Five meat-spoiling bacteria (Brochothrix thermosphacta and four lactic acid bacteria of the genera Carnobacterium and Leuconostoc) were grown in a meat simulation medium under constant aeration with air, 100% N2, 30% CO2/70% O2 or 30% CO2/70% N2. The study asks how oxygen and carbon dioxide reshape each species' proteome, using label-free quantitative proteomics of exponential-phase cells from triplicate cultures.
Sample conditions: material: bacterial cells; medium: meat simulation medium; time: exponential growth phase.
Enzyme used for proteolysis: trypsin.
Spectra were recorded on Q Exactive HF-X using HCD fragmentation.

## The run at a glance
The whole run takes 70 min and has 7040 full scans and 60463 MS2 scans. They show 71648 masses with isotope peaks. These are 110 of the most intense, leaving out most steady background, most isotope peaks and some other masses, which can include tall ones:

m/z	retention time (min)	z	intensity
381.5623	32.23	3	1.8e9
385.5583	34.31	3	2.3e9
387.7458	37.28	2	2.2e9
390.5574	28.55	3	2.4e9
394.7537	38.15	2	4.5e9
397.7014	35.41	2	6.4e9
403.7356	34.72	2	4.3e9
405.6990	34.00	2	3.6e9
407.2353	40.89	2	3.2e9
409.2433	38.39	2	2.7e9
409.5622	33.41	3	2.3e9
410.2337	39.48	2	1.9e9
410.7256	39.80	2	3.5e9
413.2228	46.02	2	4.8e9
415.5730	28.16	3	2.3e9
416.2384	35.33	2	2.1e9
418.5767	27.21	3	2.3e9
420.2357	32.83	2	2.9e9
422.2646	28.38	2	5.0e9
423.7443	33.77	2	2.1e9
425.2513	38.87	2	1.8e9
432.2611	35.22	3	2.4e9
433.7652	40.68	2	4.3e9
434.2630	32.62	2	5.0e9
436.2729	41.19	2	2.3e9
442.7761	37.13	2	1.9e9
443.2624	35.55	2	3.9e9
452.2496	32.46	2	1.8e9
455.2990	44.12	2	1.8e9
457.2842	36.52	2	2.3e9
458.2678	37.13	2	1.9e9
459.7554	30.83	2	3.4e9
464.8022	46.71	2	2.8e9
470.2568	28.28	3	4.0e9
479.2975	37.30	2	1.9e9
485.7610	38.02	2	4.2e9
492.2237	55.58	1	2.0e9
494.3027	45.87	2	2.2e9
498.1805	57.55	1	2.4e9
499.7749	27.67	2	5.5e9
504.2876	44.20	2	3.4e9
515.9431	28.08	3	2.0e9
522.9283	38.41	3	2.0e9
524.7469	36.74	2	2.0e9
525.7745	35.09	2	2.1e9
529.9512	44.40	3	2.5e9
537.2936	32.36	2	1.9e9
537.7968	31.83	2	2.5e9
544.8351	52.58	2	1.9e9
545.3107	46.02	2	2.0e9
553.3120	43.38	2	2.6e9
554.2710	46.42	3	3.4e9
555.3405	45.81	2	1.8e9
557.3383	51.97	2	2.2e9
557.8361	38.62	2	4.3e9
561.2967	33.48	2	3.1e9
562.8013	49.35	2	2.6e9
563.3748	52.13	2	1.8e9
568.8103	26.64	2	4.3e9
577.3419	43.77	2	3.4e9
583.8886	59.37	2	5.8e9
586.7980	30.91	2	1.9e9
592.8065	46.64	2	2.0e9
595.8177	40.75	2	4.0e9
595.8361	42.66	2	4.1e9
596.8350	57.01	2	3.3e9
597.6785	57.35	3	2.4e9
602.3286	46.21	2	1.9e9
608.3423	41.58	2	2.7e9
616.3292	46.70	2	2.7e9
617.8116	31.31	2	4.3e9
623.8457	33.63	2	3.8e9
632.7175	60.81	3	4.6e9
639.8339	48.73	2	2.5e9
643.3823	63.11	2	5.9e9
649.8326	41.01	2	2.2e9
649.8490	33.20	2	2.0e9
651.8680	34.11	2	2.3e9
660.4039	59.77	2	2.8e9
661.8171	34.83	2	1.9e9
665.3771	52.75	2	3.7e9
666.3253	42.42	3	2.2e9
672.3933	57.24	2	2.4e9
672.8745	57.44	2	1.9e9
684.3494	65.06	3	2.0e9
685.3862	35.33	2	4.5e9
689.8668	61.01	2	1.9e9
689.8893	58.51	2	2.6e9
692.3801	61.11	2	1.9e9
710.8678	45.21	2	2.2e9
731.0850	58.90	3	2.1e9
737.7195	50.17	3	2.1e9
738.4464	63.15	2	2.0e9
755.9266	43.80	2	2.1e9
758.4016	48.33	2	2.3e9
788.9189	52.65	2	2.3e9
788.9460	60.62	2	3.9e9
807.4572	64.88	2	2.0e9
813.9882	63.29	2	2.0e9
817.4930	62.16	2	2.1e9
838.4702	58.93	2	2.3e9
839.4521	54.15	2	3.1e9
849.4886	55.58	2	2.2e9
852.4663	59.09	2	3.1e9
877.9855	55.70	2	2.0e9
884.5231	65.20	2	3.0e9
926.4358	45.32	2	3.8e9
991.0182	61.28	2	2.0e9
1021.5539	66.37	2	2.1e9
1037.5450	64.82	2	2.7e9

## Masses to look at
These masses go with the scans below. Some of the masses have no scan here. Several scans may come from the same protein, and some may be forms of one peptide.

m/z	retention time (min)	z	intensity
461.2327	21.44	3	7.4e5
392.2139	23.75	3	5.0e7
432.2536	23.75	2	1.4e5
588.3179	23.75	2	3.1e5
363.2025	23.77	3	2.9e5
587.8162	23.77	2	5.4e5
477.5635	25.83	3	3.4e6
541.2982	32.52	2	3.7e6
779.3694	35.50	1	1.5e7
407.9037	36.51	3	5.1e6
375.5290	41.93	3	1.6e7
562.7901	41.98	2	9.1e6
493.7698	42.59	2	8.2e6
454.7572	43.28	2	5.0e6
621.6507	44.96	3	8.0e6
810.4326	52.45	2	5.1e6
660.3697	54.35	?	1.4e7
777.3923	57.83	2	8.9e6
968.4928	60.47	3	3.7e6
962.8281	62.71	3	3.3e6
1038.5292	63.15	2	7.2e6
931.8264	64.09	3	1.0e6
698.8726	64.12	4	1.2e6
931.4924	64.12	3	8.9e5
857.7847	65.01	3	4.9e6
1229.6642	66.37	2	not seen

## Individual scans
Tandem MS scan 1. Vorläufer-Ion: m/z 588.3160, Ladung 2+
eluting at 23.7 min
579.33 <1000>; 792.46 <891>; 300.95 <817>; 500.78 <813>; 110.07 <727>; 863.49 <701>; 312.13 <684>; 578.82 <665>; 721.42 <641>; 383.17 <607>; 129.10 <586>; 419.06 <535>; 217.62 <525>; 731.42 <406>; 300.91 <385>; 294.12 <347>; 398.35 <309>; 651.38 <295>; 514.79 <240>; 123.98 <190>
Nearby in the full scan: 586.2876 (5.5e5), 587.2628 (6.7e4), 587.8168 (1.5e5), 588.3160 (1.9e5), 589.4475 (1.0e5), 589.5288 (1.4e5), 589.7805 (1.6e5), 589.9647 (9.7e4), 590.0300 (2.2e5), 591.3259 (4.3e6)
Annotated peaks:
y7 721.42
y8 792.46
y9 863.49
y10^2 500.78
b3 312.13
b4 383.17
b3-H2O 294.12
H immonium 110.07
Best hit: SSHAAAAPHLGR via the M+1 peak (0.90)
From: p-aminobenzoyl-glutamate hydrolase subunit B (abgB, A0A2X0QIE0)

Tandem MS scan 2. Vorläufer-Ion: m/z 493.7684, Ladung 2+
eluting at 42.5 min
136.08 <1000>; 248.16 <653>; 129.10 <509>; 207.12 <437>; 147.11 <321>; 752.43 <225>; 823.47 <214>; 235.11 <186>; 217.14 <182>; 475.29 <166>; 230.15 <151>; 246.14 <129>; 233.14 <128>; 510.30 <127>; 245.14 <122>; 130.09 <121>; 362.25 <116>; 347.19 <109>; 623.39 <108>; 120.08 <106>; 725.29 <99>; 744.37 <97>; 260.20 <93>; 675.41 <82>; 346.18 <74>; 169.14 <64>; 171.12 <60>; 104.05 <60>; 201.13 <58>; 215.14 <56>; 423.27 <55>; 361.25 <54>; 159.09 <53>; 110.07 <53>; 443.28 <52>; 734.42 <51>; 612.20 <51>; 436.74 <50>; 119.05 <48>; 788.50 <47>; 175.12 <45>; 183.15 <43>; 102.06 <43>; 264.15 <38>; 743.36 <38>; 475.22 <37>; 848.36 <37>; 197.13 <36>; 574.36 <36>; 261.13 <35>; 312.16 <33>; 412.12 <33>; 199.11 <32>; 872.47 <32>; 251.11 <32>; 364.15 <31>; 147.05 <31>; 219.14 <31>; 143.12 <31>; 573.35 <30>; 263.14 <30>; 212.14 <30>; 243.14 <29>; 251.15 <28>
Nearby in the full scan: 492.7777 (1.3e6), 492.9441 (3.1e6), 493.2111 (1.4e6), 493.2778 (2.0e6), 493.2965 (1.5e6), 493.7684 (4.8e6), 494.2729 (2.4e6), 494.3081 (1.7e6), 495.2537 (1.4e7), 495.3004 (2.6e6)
Annotated peaks:
y1 147.11
y2 260.20
y3 423.27
y4 510.30
y5 623.39
y6 752.43
y7 823.47
b2 235.11
y1-H2O 129.10
y1-NH3 130.09
y6-H2O 734.42
a2 207.12
int. IS 201.13
int. EI-CO 215.14
int. EI 243.14
int. SY 251.11
E immonium 102.06
Y immonium 136.08
Best hit: YAEISYLK (0.99)
From: 4-diphosphocytidyl-2-C-methyl-D-erythritol kinase (ispE, A0A1D2KTG8)

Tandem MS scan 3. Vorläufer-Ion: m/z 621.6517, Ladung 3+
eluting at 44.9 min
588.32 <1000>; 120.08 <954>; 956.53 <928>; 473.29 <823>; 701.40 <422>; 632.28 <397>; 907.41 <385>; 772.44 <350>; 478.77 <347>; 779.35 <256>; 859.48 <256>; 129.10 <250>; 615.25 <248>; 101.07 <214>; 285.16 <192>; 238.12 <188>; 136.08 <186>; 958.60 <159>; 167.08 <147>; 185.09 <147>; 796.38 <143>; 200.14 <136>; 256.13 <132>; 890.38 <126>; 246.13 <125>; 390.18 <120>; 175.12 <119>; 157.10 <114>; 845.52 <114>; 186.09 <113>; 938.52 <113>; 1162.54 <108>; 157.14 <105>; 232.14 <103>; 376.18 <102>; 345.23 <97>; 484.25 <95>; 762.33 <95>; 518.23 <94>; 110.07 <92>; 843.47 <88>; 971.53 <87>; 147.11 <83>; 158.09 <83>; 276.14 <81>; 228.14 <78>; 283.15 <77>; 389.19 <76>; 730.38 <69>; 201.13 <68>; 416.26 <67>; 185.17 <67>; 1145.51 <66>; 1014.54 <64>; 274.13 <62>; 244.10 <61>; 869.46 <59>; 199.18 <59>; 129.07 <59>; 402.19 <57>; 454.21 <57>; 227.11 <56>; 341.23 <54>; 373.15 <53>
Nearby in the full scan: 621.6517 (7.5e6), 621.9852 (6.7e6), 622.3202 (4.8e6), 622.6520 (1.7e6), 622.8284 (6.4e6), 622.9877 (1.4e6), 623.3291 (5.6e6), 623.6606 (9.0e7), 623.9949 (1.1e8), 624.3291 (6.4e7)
Annotated peaks:
y1 175.12
y2 232.14
y3 345.23
y4 416.26
y5 473.29
y6 588.32
y7 701.40
y8 772.44
y9 859.48
y10 956.53
y10^2 478.77
b3 389.19
b4 518.23
b5 632.28
b6 779.35
b6^2 390.18
b7 907.41
b7^2 454.21
b10 1162.54
y1-NH3 158.09
y10-H2O 938.52
b5-NH3 615.25
b6-NH3 762.33
b7-NH3 890.38
b10-NH3 1145.51
int. GA 129.07
int. PS-CO 157.10
int. PS-H2O 167.08
int. PS 185.09
int. PSA-H2O 238.12
int. EN 244.10
int. PSA 256.13
int. FQ 276.14
int. PSAID 484.25
Q immonium 101.07
F immonium 120.08
Best hit: KMEENFQPSAIDGAIGR (0.99)
From: Acetyltransferase (CNY62_03100, A0A291KJG0)

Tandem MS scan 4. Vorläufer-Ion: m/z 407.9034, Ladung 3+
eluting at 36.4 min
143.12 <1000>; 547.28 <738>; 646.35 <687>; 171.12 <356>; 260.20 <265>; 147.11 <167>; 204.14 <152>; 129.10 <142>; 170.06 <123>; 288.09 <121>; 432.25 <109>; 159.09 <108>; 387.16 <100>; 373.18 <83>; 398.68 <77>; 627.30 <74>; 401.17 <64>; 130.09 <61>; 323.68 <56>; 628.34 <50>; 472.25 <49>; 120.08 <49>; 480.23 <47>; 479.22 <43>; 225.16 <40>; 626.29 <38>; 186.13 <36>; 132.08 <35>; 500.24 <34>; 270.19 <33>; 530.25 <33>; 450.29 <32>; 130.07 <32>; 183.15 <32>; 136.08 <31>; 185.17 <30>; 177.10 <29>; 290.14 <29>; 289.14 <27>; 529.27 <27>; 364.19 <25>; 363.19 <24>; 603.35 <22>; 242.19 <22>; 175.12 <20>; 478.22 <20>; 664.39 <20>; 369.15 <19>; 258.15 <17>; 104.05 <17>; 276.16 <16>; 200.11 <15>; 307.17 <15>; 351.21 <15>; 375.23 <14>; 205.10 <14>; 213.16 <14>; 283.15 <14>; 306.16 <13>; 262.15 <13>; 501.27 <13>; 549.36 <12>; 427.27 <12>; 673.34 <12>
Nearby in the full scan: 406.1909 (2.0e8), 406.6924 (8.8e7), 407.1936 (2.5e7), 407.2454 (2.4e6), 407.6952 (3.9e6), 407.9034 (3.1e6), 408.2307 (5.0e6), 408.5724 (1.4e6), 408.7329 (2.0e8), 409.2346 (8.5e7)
Annotated peaks: -
Best hit: unassigned

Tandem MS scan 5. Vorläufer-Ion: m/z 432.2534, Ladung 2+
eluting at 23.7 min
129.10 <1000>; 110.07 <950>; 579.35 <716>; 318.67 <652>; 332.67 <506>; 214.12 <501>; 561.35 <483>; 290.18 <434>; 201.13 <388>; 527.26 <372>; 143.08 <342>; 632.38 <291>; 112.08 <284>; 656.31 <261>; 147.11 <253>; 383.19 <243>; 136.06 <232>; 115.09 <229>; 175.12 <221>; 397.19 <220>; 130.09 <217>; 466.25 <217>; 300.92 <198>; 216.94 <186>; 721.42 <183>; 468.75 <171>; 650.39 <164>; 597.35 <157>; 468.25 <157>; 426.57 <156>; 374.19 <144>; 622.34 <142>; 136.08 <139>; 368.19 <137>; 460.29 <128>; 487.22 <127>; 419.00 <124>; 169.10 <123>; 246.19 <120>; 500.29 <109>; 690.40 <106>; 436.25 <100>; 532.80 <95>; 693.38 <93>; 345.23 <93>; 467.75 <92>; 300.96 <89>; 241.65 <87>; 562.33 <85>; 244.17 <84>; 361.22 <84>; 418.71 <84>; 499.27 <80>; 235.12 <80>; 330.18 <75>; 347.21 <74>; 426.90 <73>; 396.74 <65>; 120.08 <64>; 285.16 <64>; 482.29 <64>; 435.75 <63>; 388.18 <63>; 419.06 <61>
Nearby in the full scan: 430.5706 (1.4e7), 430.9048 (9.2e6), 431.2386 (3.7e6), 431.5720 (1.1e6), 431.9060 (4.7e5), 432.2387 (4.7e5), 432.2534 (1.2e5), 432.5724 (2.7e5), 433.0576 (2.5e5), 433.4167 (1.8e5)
Annotated peaks:
y1 175.12
y3 345.23
y4 482.29
y4^2 241.65
y5 579.35
y5^2 290.18
y6 650.39
y7 721.42
y7^2 361.22
y8^2 396.74
b2 143.08
b3 214.12
b4 285.16
a2 115.09
H immonium 110.07
Best hit: AAAAPHLGR (0.99)
From: p-aminobenzoyl-glutamate hydrolase subunit B (abgB, A0A2X0QIE0)

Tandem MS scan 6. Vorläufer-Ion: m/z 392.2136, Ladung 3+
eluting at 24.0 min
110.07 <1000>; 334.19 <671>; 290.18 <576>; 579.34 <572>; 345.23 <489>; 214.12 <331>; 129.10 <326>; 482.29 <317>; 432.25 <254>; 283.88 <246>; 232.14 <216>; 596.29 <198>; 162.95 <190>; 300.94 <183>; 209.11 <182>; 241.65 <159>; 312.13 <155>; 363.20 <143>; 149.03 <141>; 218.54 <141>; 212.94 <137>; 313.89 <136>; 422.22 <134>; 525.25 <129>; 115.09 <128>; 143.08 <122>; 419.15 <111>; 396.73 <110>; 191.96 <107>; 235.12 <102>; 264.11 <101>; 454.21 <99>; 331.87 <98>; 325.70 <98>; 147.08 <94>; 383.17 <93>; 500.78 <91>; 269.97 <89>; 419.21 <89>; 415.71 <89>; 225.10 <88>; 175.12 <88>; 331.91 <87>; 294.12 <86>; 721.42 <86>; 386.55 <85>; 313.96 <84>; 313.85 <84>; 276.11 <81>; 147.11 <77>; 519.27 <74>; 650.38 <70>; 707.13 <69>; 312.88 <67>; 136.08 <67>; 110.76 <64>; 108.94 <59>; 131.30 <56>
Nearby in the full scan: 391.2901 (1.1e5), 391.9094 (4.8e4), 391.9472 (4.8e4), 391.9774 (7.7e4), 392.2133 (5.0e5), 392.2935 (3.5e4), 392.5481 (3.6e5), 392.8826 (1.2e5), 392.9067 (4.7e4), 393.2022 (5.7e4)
Against scan 5, the neutral mass is about 311.13 Da heavier. The two peak together, so the shorter may have broken off the longer in the ion source. Recurring here: that scan's y3, y4, y4^2, y5, y5^2, y6, y7 and y8^2. Moved by the same mass: that scan's b2 to 454.21 (b5 here), b3 to 525.25 (b6 here), b4 to 596.29 (b7 here).
Annotated peaks:
y1 175.12
y2 232.14
y3 345.23
y4 482.29
y4^2 241.65
y5 579.34
y5^2 290.18
y6 650.38
y6^2 325.70
y7 721.42
y8^2 396.73
y9^2 432.25
y10^2 500.78
y10^3 334.19
y11^3 363.20
b3 312.13
b4 383.17
b5 454.21
b6 525.25
b7 596.29
b9^2 415.71
b3-H2O 294.12
a2 147.08
int. AA-CO 115.09
int. AA 143.08
int. HA 209.11
int. AAA 214.12
int. SH 225.10
int. PH 235.12
H immonium 110.07
Best hit: SSHAAAAPHLGR (0.99)
From: p-aminobenzoyl-glutamate hydrolase subunit B (abgB, A0A2X0QIE0)

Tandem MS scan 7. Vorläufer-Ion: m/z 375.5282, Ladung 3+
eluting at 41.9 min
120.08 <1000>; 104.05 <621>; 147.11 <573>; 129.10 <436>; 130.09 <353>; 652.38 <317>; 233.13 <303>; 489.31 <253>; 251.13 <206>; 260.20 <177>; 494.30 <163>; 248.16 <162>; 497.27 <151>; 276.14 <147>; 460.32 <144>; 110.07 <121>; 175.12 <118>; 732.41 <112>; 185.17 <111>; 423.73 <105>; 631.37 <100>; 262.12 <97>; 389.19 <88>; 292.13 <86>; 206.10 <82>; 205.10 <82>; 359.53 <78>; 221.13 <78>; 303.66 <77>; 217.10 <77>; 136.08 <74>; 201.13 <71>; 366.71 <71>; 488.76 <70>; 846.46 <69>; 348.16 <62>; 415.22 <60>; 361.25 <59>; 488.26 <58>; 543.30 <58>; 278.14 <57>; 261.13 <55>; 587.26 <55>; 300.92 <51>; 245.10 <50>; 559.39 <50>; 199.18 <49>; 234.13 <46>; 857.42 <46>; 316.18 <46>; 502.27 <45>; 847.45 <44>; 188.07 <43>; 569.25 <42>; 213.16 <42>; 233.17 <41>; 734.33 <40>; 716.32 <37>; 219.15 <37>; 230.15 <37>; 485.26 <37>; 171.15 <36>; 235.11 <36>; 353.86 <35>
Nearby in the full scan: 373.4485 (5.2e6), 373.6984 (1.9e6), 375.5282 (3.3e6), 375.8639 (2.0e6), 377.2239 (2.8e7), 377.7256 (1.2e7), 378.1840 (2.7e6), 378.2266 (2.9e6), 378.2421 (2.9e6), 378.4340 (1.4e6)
Annotated peaks:
y1 147.11
y2 260.20
y4 494.30
y5 631.37
y5^2 316.18
y6 732.41
y6^2 366.71
y7 846.46
y7^2 423.73
y8^2 497.27
y1-H2O 129.10
y1-NH3 130.09
y7-NH3^2 415.22
y8-H2O^2 488.26
y8-NH3^2 488.76
a2 251.13
int. SF-H2O 217.10
int. SF 235.11
int. HSFI 485.26
M immonium 104.05
H immonium 110.07
F immonium 120.08
Best hit: MFNTHSFIK (0.99)
From: p-aminobenzoyl-glutamate hydrolase subunit B (abgB, A0A2X0QIE0)

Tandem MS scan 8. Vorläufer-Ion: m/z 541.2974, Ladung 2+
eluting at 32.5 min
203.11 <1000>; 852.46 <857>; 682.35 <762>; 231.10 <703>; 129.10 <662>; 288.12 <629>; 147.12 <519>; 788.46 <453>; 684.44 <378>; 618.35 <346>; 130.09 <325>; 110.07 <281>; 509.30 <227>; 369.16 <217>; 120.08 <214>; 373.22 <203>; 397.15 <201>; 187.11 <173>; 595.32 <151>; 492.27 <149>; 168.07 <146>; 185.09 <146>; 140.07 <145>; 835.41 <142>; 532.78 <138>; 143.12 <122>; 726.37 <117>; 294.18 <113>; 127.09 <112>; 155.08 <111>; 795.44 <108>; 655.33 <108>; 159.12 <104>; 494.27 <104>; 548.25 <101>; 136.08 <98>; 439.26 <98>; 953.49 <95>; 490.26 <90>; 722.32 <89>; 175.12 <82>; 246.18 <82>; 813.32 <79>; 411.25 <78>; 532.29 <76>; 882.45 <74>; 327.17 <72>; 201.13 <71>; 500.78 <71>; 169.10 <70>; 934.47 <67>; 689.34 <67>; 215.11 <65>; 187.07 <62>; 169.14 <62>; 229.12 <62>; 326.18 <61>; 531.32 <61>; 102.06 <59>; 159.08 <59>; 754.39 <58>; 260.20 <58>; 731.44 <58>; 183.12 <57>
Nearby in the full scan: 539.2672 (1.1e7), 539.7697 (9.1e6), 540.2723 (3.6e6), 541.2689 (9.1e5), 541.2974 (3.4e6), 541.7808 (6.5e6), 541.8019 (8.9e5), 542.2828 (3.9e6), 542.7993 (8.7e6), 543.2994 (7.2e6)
Annotated peaks:
y1 147.12
y2 294.18
y5 655.33
y6 754.39
y7 882.45
y8 953.49
b6 689.34
y1-H2O 129.10
y1-NH3 130.09
b2-NH3 183.12
prec-CH4SO^2 509.30
prec-H2O^2 532.29
prec-NH3^2 532.78
F immonium 120.08
Best hit: KAQVM(ox)DVFK (0.90)
From: p-aminobenzoyl-glutamate hydrolase subunit B (abgB, A0A2X0QIE0)
Probable co-eluting peptide: TEGISTSM(ox)IK, charge 2, m/z 541.78; its peaks: b2 231.10, y2 260.20, b3 288.12, y4 494.27, y5 595.32, y6 682.35, y7 795.44, y8 852.46

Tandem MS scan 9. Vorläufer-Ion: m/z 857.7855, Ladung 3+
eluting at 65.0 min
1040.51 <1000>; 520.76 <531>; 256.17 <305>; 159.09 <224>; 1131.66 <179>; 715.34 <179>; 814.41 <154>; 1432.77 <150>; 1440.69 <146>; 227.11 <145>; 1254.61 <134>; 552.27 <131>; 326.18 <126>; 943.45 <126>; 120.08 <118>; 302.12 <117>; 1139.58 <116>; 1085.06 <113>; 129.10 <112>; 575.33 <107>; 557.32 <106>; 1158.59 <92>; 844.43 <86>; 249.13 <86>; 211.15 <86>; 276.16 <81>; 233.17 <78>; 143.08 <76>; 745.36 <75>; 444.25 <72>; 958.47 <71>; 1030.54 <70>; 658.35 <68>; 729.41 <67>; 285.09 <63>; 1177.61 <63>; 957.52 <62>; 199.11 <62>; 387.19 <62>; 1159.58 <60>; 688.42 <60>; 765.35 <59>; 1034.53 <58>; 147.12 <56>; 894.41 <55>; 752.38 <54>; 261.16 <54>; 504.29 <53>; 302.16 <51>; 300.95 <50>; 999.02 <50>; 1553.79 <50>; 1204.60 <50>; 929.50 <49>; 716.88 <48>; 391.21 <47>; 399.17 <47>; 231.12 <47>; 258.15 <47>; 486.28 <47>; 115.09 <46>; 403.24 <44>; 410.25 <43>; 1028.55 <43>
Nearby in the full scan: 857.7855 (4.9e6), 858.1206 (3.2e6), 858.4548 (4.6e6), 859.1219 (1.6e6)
Annotated peaks:
y1 147.12
y2 276.16
y4 552.27
y5 715.34
y6 814.41
y7 943.45
y8 1040.51
y8^2 520.76
y9 1139.58
y10 1254.61
y11 1440.69
y12 1553.79
y16^2 999.02
y17^2 1034.53
y18^2 1085.06
y19^2 1158.59
b2 143.08
b3 256.17
b4 403.24
b5 504.29
b6 575.33
b7 688.42
b11 1131.66
b13 1432.77
y1-H2O 129.10
y2-H2O 258.15
y3-H2O 387.19
b5-H2O 486.28
b11-H2O^2 557.32
b21-NH3^2 1204.60
a2 115.09
int. PE-CO 199.11
int. PE 227.11
int. FT-H2O 231.12
int. IF-CO 233.17
int. FT 249.13
int. IF 261.16
int. WD 302.12
int. VPE 326.18
int. LSDK 444.25
int. PEVYFE 765.35
F immonium 120.08
W immonium 159.09
Best hit: AAIFTALSDKIWDVPEVYFEEK (0.99)
From: p-aminobenzoyl-glutamate hydrolase subunit B (abgB, A0A2X0QIE0)

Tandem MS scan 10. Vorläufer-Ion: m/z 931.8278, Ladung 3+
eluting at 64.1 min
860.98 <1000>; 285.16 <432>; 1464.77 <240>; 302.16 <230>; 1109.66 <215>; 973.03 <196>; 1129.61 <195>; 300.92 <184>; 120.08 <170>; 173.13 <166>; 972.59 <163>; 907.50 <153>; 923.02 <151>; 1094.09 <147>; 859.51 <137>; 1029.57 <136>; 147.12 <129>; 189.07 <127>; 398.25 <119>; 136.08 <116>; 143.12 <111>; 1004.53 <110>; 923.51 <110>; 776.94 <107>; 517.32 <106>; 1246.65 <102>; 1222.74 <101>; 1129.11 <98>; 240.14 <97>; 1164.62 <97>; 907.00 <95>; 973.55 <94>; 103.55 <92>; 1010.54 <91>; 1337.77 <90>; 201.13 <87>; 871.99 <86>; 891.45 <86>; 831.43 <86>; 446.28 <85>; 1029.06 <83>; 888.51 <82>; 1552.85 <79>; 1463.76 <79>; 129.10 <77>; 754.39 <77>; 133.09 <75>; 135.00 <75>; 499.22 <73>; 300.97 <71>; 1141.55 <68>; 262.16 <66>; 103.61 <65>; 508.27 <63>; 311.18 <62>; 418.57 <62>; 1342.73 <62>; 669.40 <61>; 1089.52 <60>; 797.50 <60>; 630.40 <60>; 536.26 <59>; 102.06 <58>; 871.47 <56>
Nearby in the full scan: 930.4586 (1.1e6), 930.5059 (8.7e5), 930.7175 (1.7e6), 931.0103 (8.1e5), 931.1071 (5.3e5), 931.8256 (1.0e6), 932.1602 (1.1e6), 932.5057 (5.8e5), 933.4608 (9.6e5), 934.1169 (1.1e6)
Annotated peaks:
y1 147.12
y8 797.50
y13 1342.73
y17^2 871.47
y18^2 907.00
y20^2 1029.06
y22^2 1129.11
y23^2 1164.62
b2 189.07
b3 302.16
b5 536.26
y1-H2O 129.10
y2-NH3 201.13
b8-H2O 831.43
a5 508.27
E immonium 102.06
Y immonium 136.08
y18^2+i 907.50
y20^2+i 1029.57
y22^2+i 1129.61
Best hit: GMLYAAELMANTAIHAAEHPAVIQAAK via the M+1 peak (0.75) / GMLYAAELMAN(deam)TAIHAAEHPAVIQAAK (0.15)
The 1 Da shift has two readings: isotope or deamidation.
From: p-aminobenzoyl-glutamate hydrolase subunit B (abgB, A0A2X0QIE0)

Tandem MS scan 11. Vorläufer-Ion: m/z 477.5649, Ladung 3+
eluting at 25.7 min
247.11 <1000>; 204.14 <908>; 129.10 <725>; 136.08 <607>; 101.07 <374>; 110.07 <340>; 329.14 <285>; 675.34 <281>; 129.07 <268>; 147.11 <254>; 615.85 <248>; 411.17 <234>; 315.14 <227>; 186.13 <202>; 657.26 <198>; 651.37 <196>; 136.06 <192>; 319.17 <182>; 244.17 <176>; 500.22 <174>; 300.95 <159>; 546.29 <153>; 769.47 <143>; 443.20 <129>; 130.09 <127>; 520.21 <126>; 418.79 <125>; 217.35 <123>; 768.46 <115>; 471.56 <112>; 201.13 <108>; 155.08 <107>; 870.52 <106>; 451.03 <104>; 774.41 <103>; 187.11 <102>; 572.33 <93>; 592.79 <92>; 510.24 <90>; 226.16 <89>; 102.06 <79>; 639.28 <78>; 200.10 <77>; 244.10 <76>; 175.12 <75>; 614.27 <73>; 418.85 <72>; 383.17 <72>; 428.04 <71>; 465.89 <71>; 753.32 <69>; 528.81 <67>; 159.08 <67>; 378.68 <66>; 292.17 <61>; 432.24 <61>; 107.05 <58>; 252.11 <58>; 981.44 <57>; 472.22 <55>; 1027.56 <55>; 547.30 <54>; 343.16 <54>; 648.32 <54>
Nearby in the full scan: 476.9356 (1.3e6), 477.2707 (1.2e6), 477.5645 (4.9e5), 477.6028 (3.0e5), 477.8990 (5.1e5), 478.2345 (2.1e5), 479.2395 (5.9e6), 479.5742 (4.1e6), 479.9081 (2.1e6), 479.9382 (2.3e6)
Annotated peaks: -
Best hit: unidentified

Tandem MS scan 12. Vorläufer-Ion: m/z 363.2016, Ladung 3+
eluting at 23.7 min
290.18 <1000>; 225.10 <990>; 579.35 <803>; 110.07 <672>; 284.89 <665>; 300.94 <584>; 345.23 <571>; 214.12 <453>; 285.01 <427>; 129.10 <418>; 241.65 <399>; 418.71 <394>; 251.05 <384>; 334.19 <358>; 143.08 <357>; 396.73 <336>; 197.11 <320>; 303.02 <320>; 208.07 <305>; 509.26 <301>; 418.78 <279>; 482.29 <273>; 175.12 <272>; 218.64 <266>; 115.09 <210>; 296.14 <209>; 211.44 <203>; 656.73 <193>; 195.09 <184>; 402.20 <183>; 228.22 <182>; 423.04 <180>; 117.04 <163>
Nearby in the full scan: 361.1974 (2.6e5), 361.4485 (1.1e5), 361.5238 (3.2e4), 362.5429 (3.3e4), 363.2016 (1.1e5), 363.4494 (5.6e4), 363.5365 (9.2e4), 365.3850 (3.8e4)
Compared with scan 6, the neutral mass is about 87.04 Da lighter. The two peak together, so the shorter may have broken off the longer in the ion source. Shared peaks include scan 6's y1, y3, y4, y4^2, y5, y5^2, y8^2 and y10^3. Moved by the same mass: scan 6's b3 to 225.10 (b2 here), b4 to 296.14 (b3 here), b7 to 509.26 (b6 here).
Annotated peaks:
y1 175.12
y3 345.23
y4 482.29
y4^2 241.65
y5 579.35
y5^2 290.18
y8^2 396.73
y10^3 334.19
b2 225.10
b3 296.14
b6 509.26
a2 197.11
int. AA-CO 115.09
int. AA 143.08
int. AAA 214.12
H immonium 110.07
Best hit: SHAAAAPHLGR (0.99)
From: p-aminobenzoyl-glutamate hydrolase subunit B (abgB, A0A2X0QIE0)

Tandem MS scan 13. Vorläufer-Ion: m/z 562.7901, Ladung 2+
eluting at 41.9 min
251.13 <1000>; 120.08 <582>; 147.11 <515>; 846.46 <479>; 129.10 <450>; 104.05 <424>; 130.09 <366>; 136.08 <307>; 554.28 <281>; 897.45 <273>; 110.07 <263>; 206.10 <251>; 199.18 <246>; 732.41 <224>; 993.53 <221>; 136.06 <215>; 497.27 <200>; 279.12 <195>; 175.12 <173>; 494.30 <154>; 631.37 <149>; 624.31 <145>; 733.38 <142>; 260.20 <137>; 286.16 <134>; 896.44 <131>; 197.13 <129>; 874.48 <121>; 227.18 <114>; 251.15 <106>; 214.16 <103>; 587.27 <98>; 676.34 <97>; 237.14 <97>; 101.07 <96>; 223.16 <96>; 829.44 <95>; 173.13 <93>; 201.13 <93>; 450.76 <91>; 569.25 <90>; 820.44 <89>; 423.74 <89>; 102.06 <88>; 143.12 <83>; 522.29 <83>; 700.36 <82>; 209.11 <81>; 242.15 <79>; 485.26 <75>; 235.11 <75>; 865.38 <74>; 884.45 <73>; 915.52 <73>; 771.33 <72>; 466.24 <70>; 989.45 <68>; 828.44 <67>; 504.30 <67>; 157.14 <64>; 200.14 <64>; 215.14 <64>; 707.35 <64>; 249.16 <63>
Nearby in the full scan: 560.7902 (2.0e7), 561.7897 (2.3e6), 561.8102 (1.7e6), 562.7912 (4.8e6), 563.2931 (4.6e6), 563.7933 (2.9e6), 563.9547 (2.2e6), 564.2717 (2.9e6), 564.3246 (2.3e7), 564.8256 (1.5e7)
Same neutral mass as scan 7, at another charge and at about the same time. Shared peaks include scan 7's y1, y2, y4, y5, y6, y7, y7^2 and y8^2.
Annotated peaks:
y1 147.11
y2 260.20
y4 494.30
y5 631.37
y6 732.41
y7 846.46
y7^2 423.74
y8 993.53
y8^2 497.27
b2 279.12
b7 865.38
y1-H2O 129.10
y1-NH3 130.09
y7-H2O 828.44
y7-NH3 829.44
a2 251.13
int. SF 235.11
int. HSFI 485.26
M immonium 104.05
H immonium 110.07
F immonium 120.08
Best hit: MFNTHSFIK (0.99)
From: p-aminobenzoyl-glutamate hydrolase subunit B (abgB, A0A2X0QIE0)

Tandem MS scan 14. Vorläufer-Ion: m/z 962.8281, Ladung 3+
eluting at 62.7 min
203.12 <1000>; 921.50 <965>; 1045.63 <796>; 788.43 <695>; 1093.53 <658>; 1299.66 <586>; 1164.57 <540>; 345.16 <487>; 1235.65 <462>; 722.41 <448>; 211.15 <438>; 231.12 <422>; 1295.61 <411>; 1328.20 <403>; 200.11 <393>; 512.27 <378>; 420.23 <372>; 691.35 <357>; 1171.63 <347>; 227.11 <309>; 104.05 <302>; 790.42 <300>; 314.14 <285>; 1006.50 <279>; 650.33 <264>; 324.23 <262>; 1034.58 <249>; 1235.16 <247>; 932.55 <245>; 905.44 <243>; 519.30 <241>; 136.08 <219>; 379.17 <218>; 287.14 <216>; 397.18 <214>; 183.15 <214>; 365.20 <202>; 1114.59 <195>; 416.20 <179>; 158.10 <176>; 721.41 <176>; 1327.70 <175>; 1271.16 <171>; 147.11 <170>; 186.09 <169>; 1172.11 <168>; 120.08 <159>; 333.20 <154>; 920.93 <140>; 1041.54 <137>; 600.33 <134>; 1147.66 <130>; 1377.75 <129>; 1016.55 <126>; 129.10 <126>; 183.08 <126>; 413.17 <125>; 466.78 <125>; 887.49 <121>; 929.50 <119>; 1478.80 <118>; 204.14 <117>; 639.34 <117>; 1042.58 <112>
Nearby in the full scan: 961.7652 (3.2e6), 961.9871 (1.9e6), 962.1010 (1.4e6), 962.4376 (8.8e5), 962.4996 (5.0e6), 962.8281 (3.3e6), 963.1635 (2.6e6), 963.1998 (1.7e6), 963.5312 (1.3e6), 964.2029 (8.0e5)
Annotated peaks:
y1 147.11
y2 333.20
y3 420.23
y4 519.30
y6 691.35
y7 790.42
y9 1006.50
y10 1093.53
y11 1164.57
y12 1295.61
y17^2 920.93
b3 365.20
b4 512.27
b6 722.41
b8 932.55
b8^2 466.78
b9 1045.63
y1-H2O 129.10
b13-H2O^2 721.41
int. IPL 324.23
M immonium 104.05
F immonium 120.08
Best hit: INHFPIPLLPESTMMASTDVGDVSWK via the M+1 peak (0.99)
From: p-aminobenzoyl-glutamate hydrolase subunit B (abgB, A0A2X0QIE0)

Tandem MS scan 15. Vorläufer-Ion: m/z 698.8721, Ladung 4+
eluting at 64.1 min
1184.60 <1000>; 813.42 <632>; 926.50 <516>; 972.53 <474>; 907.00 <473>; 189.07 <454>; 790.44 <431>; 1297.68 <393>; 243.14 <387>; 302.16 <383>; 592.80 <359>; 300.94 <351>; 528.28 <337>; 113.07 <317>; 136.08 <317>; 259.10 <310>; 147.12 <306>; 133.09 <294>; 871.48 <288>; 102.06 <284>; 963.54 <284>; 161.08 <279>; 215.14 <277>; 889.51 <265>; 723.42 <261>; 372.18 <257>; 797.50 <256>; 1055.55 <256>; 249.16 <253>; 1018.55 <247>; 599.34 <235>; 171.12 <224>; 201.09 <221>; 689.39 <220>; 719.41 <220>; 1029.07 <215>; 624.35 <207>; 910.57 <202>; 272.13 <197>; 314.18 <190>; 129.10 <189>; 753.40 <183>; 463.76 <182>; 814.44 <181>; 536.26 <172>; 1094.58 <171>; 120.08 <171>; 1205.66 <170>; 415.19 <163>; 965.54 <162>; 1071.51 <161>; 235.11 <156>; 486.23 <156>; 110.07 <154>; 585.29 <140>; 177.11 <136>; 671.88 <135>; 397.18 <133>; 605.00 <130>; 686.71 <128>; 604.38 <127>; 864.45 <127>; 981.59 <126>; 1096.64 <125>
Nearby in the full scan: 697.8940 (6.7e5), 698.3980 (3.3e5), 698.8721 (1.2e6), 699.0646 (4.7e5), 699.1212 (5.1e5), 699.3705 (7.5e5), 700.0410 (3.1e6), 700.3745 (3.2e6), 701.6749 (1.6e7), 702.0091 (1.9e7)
Annotated peaks:
y1 147.12
y8 797.50
y13^2 671.88
y17^2 871.48
y18^2 907.00
y18^3 605.00
y19^2 972.53
y20^2 1029.07
b2 189.07
b3 302.16
b5 536.26
y1-H2O 129.10
y14-H2O^2 719.41
a2 161.08
int. AAE 272.13
int. AEL 314.18
E immonium 102.06
H immonium 110.07
Y immonium 136.08
Best hit: GMLYAAELMANTAIHAAEHPAVIQAAK (0.90)
From: p-aminobenzoyl-glutamate hydrolase subunit B (abgB, A0A2X0QIE0)

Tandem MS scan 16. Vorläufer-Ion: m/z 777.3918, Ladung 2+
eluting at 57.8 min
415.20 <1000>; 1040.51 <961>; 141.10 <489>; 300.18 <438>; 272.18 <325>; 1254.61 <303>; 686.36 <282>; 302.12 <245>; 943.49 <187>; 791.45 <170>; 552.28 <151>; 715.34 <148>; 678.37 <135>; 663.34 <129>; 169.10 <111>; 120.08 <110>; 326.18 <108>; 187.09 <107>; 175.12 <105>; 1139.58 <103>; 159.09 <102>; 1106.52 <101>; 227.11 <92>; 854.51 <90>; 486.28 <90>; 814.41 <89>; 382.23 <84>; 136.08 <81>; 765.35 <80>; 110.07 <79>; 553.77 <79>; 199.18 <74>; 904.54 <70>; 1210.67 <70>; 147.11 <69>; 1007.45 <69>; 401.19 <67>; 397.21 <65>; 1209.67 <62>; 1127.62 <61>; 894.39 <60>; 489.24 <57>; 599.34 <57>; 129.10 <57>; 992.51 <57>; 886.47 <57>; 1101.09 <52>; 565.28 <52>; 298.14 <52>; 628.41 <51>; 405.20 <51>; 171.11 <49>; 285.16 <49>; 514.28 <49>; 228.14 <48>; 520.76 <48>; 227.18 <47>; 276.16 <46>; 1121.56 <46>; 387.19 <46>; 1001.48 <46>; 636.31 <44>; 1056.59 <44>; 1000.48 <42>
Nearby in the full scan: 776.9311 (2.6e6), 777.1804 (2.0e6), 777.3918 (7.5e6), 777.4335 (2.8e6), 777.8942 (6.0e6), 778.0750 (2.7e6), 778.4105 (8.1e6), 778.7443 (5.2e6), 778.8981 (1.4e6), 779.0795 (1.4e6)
Relative to scan 9, this peptide measures about 1017.57 Da lighter. The peaks in common include that scan's y2, y4, y5, y6, y8, y8^2, y9 and y10. Shifted by that mass: scan 9's b13 to 415.20 (b3 here).
Annotated peaks:
y1 147.11
y2 276.16
y3 405.20
y4 552.28
y5 715.34
y6 814.41
y8 1040.51
y8^2 520.76
y9 1139.58
y10 1254.61
b2 300.18
b3 415.20
b4 514.28
y1-H2O 129.10
y3-H2O 387.19
y9-H2O 1121.56
a2 272.18
a4 486.28
int. PE 227.11
int. WD 302.12
int. VPE 326.18
int. WDV 401.19
int. PEVY 489.24
int. PEVYF 636.31
int. PEVYFE 765.35
F immonium 120.08
Y immonium 136.08
W immonium 159.09
Best hit: IWDVPEVYFEEK (0.99)
From: p-aminobenzoyl-glutamate hydrolase subunit B (abgB, A0A2X0QIE0)
Probable co-eluting peptide: INSHYFMNVVAIGSIPEAVDR, charge 3, m/z 778.08; its peaks: y1 175.12, b2 228.14, y6 686.36, y8 886.47, y9 943.49, b8 1007.45, b9 1106.52, y11 1127.62

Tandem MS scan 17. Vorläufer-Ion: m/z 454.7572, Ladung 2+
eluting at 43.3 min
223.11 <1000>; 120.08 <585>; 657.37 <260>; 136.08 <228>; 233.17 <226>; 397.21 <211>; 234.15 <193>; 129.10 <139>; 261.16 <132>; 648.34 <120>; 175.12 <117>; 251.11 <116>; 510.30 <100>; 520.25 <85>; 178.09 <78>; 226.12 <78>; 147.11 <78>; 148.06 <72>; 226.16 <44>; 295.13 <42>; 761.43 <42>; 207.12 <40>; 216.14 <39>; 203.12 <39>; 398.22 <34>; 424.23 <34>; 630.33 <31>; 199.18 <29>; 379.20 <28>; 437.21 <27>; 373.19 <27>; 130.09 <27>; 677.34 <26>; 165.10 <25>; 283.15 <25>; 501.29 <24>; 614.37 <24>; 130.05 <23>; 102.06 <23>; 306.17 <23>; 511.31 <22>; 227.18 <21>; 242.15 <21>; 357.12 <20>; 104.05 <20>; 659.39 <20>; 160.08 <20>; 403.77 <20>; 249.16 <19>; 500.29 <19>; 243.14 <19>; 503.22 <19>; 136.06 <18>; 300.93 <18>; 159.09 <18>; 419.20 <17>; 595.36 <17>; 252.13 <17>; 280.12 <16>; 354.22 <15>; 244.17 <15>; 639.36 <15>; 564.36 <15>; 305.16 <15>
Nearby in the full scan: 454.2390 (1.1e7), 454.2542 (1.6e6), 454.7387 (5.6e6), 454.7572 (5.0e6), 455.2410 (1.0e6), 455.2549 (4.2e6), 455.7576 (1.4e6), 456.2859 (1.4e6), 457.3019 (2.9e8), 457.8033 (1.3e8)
Annotated peaks:
y1 148.06
y2 295.13
y4 520.25
y5 648.34
b2 261.16
b5 614.37
y1-H2O 130.05
y4-NH3 503.22
y5-H2O 630.33
a2 233.17
int. KPQ 354.22
int. PQF 373.19
int. KPQF 501.29
E immonium 102.06
F immonium 120.08
Best hit: FLKPQFE (0.90)
From: 4-diphosphocytidyl-2-C-methyl-D-erythritol kinase (ispE, A0A1D2KTG8)

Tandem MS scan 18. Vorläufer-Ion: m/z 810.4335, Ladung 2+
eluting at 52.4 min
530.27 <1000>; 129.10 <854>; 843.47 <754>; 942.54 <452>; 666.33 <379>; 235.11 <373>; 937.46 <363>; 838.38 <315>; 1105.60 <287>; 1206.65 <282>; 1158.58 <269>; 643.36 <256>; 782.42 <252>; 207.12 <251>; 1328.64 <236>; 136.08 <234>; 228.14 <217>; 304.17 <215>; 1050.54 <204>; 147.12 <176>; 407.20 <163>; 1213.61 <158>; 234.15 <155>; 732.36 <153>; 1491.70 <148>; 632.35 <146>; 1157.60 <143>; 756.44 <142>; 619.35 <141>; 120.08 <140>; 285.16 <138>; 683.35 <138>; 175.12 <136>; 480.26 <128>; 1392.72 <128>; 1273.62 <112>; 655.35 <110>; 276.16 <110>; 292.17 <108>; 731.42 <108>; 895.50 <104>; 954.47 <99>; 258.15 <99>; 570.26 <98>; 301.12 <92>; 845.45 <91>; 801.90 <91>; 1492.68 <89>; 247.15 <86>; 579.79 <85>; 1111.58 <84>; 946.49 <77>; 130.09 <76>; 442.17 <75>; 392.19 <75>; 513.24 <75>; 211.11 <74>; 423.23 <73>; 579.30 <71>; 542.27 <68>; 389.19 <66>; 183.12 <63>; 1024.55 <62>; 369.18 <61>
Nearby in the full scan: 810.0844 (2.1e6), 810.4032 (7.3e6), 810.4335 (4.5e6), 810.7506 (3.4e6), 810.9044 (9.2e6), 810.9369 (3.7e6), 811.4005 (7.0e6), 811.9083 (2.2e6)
Annotated peaks:
y1 175.12
y2 304.17
y4 530.27
y6 756.44
y7 843.47
y8 942.54
y9 1105.60
y10 1206.65
y12 1392.72
b2 228.14
b3 285.16
y4-NH3 513.24
b2-NH3 211.11
int. NGE 301.12
Y immonium 136.08
Best hit: LNGETYVSLIPEER (0.99)
From: p-aminobenzoyl-glutamate hydrolase subunit B (abgB, A0A2X0QIE0)
Probable co-eluting peptide: KYDYIVGDWGFEK, charge 2, m/z 810.40; its peaks: y1 147.12, y2 276.16, b2 292.17, b3 407.20, y3 423.23, b4 570.26, y5 666.33, b5 683.35, b6 782.42, y7 838.38, y8 937.46, b8 954.47, y9 1050.54, y10 1213.61, y11 1328.64, y12 1491.70

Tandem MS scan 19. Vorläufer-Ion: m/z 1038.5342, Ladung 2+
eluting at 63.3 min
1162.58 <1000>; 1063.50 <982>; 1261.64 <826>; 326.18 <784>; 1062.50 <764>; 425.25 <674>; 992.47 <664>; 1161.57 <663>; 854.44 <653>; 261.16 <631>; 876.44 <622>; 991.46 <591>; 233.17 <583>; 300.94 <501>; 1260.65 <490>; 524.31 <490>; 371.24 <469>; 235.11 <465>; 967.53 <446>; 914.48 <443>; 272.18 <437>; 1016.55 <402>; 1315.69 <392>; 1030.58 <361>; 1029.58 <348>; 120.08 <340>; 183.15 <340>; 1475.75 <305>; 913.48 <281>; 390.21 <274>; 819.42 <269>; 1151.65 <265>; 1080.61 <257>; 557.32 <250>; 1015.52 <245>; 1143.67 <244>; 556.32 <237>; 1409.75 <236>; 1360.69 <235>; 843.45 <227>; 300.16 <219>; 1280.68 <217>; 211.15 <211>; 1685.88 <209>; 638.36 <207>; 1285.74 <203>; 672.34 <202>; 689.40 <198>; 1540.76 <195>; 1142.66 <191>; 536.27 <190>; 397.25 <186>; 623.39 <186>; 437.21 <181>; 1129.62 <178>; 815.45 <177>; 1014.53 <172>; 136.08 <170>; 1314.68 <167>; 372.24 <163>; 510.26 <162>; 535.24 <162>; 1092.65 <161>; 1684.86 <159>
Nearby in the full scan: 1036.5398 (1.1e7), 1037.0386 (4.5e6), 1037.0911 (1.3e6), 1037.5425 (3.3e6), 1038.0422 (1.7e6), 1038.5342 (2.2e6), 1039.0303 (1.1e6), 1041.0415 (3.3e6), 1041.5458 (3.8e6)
Annotated peaks:
y6 638.36
y8 854.44
y9 967.53
y10 1080.61
y11 1151.65
y12 1280.68
y13 1409.75
y14 1540.76
b2 235.11
b5 536.27
F immonium 120.08
Y immonium 136.08
Best hit: YAVTTMEEALLSEGFSVTK (0.90)
From: p-aminobenzoyl-glutamate hydrolase subunit B (abgB, A0A2X0QIE0)

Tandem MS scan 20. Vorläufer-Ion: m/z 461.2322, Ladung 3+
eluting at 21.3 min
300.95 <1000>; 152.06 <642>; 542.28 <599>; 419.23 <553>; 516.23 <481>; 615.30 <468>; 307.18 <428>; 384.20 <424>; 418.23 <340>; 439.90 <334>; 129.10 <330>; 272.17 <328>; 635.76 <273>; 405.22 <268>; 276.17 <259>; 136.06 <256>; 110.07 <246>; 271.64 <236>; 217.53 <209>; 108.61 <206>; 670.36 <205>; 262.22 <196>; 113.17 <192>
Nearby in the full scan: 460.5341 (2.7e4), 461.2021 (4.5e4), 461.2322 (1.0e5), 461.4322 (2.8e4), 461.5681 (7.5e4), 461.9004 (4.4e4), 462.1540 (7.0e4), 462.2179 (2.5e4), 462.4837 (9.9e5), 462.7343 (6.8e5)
Annotated peaks:
y2 276.17
y3 405.22
y4 542.28
y4^2 271.64
y6^2 384.20
b4 516.23
b5 615.30
prec-CH4SO^3 439.90
H immonium 110.07
Best hit: M(ox)RPDVPQHETR (0.90)
From: Acetyltransferase (CNY62_03100, A0A291KJG0)

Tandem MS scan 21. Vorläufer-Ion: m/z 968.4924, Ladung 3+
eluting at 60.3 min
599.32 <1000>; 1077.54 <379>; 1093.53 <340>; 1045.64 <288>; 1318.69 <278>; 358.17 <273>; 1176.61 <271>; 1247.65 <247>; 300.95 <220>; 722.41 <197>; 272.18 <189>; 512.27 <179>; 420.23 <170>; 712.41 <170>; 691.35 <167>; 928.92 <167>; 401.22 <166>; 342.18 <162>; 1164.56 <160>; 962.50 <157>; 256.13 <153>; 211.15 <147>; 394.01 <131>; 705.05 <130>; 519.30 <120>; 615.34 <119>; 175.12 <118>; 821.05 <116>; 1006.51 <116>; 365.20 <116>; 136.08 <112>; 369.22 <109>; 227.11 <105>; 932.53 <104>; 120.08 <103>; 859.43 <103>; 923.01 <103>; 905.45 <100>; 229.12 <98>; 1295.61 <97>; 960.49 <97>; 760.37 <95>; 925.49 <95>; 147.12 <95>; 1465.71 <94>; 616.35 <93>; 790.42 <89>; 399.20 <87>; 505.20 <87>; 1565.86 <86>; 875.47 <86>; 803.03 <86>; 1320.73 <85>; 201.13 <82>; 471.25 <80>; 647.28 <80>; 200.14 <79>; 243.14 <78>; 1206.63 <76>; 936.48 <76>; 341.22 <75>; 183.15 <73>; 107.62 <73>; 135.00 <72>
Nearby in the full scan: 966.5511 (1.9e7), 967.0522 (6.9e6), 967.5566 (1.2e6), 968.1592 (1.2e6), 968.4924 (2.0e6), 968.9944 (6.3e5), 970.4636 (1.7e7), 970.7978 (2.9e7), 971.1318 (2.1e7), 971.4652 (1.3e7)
Annotated peaks:
y1 147.12
y3 420.23
y4 519.30
y6 691.35
y7 790.42
y8 905.45
y9 1006.51
y10 1093.53
y11 1164.56
y12 1295.61
y17^2 928.92
b3 365.20
b4 512.27
b6 722.41
b9 1045.64
b7-H2O^2 401.22
a2 200.14
F immonium 120.08
Best hit: INHFPIPLLPESTM(ox)MASTDVGDVSWK via the M+2 peak (0.80) / INHFPIPLLPESTMM(ox)ASTDVGDVSWK via the M+2 peak (0.05) / something else (0.15)
The doubt is over which residue is modified.
From: p-aminobenzoyl-glutamate hydrolase subunit B (abgB, A0A2X0QIE0)

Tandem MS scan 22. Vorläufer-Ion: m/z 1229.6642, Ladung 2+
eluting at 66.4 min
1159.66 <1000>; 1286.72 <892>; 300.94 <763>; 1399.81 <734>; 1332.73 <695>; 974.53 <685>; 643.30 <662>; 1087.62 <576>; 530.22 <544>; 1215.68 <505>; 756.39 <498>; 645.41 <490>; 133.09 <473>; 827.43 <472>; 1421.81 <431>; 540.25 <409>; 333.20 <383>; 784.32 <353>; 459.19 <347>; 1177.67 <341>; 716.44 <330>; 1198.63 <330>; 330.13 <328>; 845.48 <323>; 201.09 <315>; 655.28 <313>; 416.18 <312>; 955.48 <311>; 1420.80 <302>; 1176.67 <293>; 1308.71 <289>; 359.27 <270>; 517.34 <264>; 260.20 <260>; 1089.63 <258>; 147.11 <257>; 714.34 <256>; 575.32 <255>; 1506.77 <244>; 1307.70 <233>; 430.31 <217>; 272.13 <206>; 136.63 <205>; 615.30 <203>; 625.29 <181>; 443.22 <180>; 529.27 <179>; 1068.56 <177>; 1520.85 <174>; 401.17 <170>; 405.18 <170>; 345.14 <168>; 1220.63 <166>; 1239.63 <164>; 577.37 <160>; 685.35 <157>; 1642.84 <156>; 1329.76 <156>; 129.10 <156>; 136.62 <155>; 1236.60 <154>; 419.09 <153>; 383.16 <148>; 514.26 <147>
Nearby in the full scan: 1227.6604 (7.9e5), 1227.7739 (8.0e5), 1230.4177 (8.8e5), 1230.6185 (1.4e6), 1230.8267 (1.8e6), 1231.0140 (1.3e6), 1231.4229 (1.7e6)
Annotated peaks:
y1 147.11
y3 359.27
y4 430.31
y5 577.37
y11 1089.63
y12 1176.67
y13 1307.70
y14 1420.80
b3 405.18
y1-H2O 129.10
y12-NH3 1159.66
b4-NH3 459.19
y12+i 1177.67
y14+i 1421.81
Best hit: QFEAFGADAVLMSGTGPTVFAIVK via the M+2 peak (0.85) / something else (0.15)
From: 4-diphosphocytidyl-2-C-methyl-D-erythritol kinase (ispE, A0A1D2KTG8)

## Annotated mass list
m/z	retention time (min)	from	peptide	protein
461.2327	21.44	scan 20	M(ox)RPDVPQHETR	Acetyltransferase (A0A291KJG0)
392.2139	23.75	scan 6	SSHAAAAPHLGR	abgB
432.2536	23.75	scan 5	AAAAPHLGR	abgB
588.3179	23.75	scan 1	SSHAAAAPHLGR via the M+1 peak	abgB
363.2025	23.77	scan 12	SHAAAAPHLGR	abgB
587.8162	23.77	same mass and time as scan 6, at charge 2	SSHAAAAPHLGR	abgB
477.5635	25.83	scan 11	not assigned	-
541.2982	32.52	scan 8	KAQVM(ox)DVFK	abgB
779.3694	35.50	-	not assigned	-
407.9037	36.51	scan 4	not assigned	-
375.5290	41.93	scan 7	MFNTHSFIK	abgB
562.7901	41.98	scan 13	MFNTHSFIK	abgB
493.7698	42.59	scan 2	YAEISYLK	ispE
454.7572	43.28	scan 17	FLKPQFE	ispE
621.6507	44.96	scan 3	KMEENFQPSAIDGAIGR	Acetyltransferase (A0A291KJG0)
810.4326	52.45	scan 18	LNGETYVSLIPEER	abgB
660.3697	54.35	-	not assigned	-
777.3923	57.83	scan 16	IWDVPEVYFEEK	abgB
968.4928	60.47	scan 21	INHFPIPLLPESTM(ox)MASTDVGDVSWK via the M+2 peak (site uncertain)	abgB
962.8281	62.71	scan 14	INHFPIPLLPESTMMASTDVGDVSWK via the M+1 peak	abgB
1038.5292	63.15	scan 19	YAVTTMEEALLSEGFSVTK	abgB
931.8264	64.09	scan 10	GMLYAAELMANTAIHAAEHPAVIQAAK via the M+1 peak (uncertain)	abgB
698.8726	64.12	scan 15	GMLYAAELMANTAIHAAEHPAVIQAAK	abgB
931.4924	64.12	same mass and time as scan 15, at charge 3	GMLYAAELMANTAIHAAEHPAVIQAAK	abgB
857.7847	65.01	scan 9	AAIFTALSDKIWDVPEVYFEEK	abgB
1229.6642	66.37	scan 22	QFEAFGADAVLMSGTGPTVFAIVK via the M+2 peak	ispE

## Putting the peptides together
- Scans 1, 5, 6, 7, 8, 9, 10, 12, 13, 14, 15, 16, 18, 19 and 21: 11 peptides of p-aminobenzoyl-glutamate hydrolase subunit B (abgB, A0A2X0QIE0). These scans cover residues 1-9, 12-52, 193-204, 260-268, 358-383, 417-443 and 450-463 of its 465 residues.
- Scans 2, 17 and 22: 3 peptides of 4-diphosphocytidyl-2-C-methyl-D-erythritol kinase (ispE, A0A1D2KTG8). These scans cover residues 225-232, 234-257 and 281-287 of its 287 residues.
- Scans 3 and 20: 2 peptides of Acetyltransferase (CNY62_03100, A0A291KJG0). These scans cover residues 225-235 and 460-476 of its 599 residues.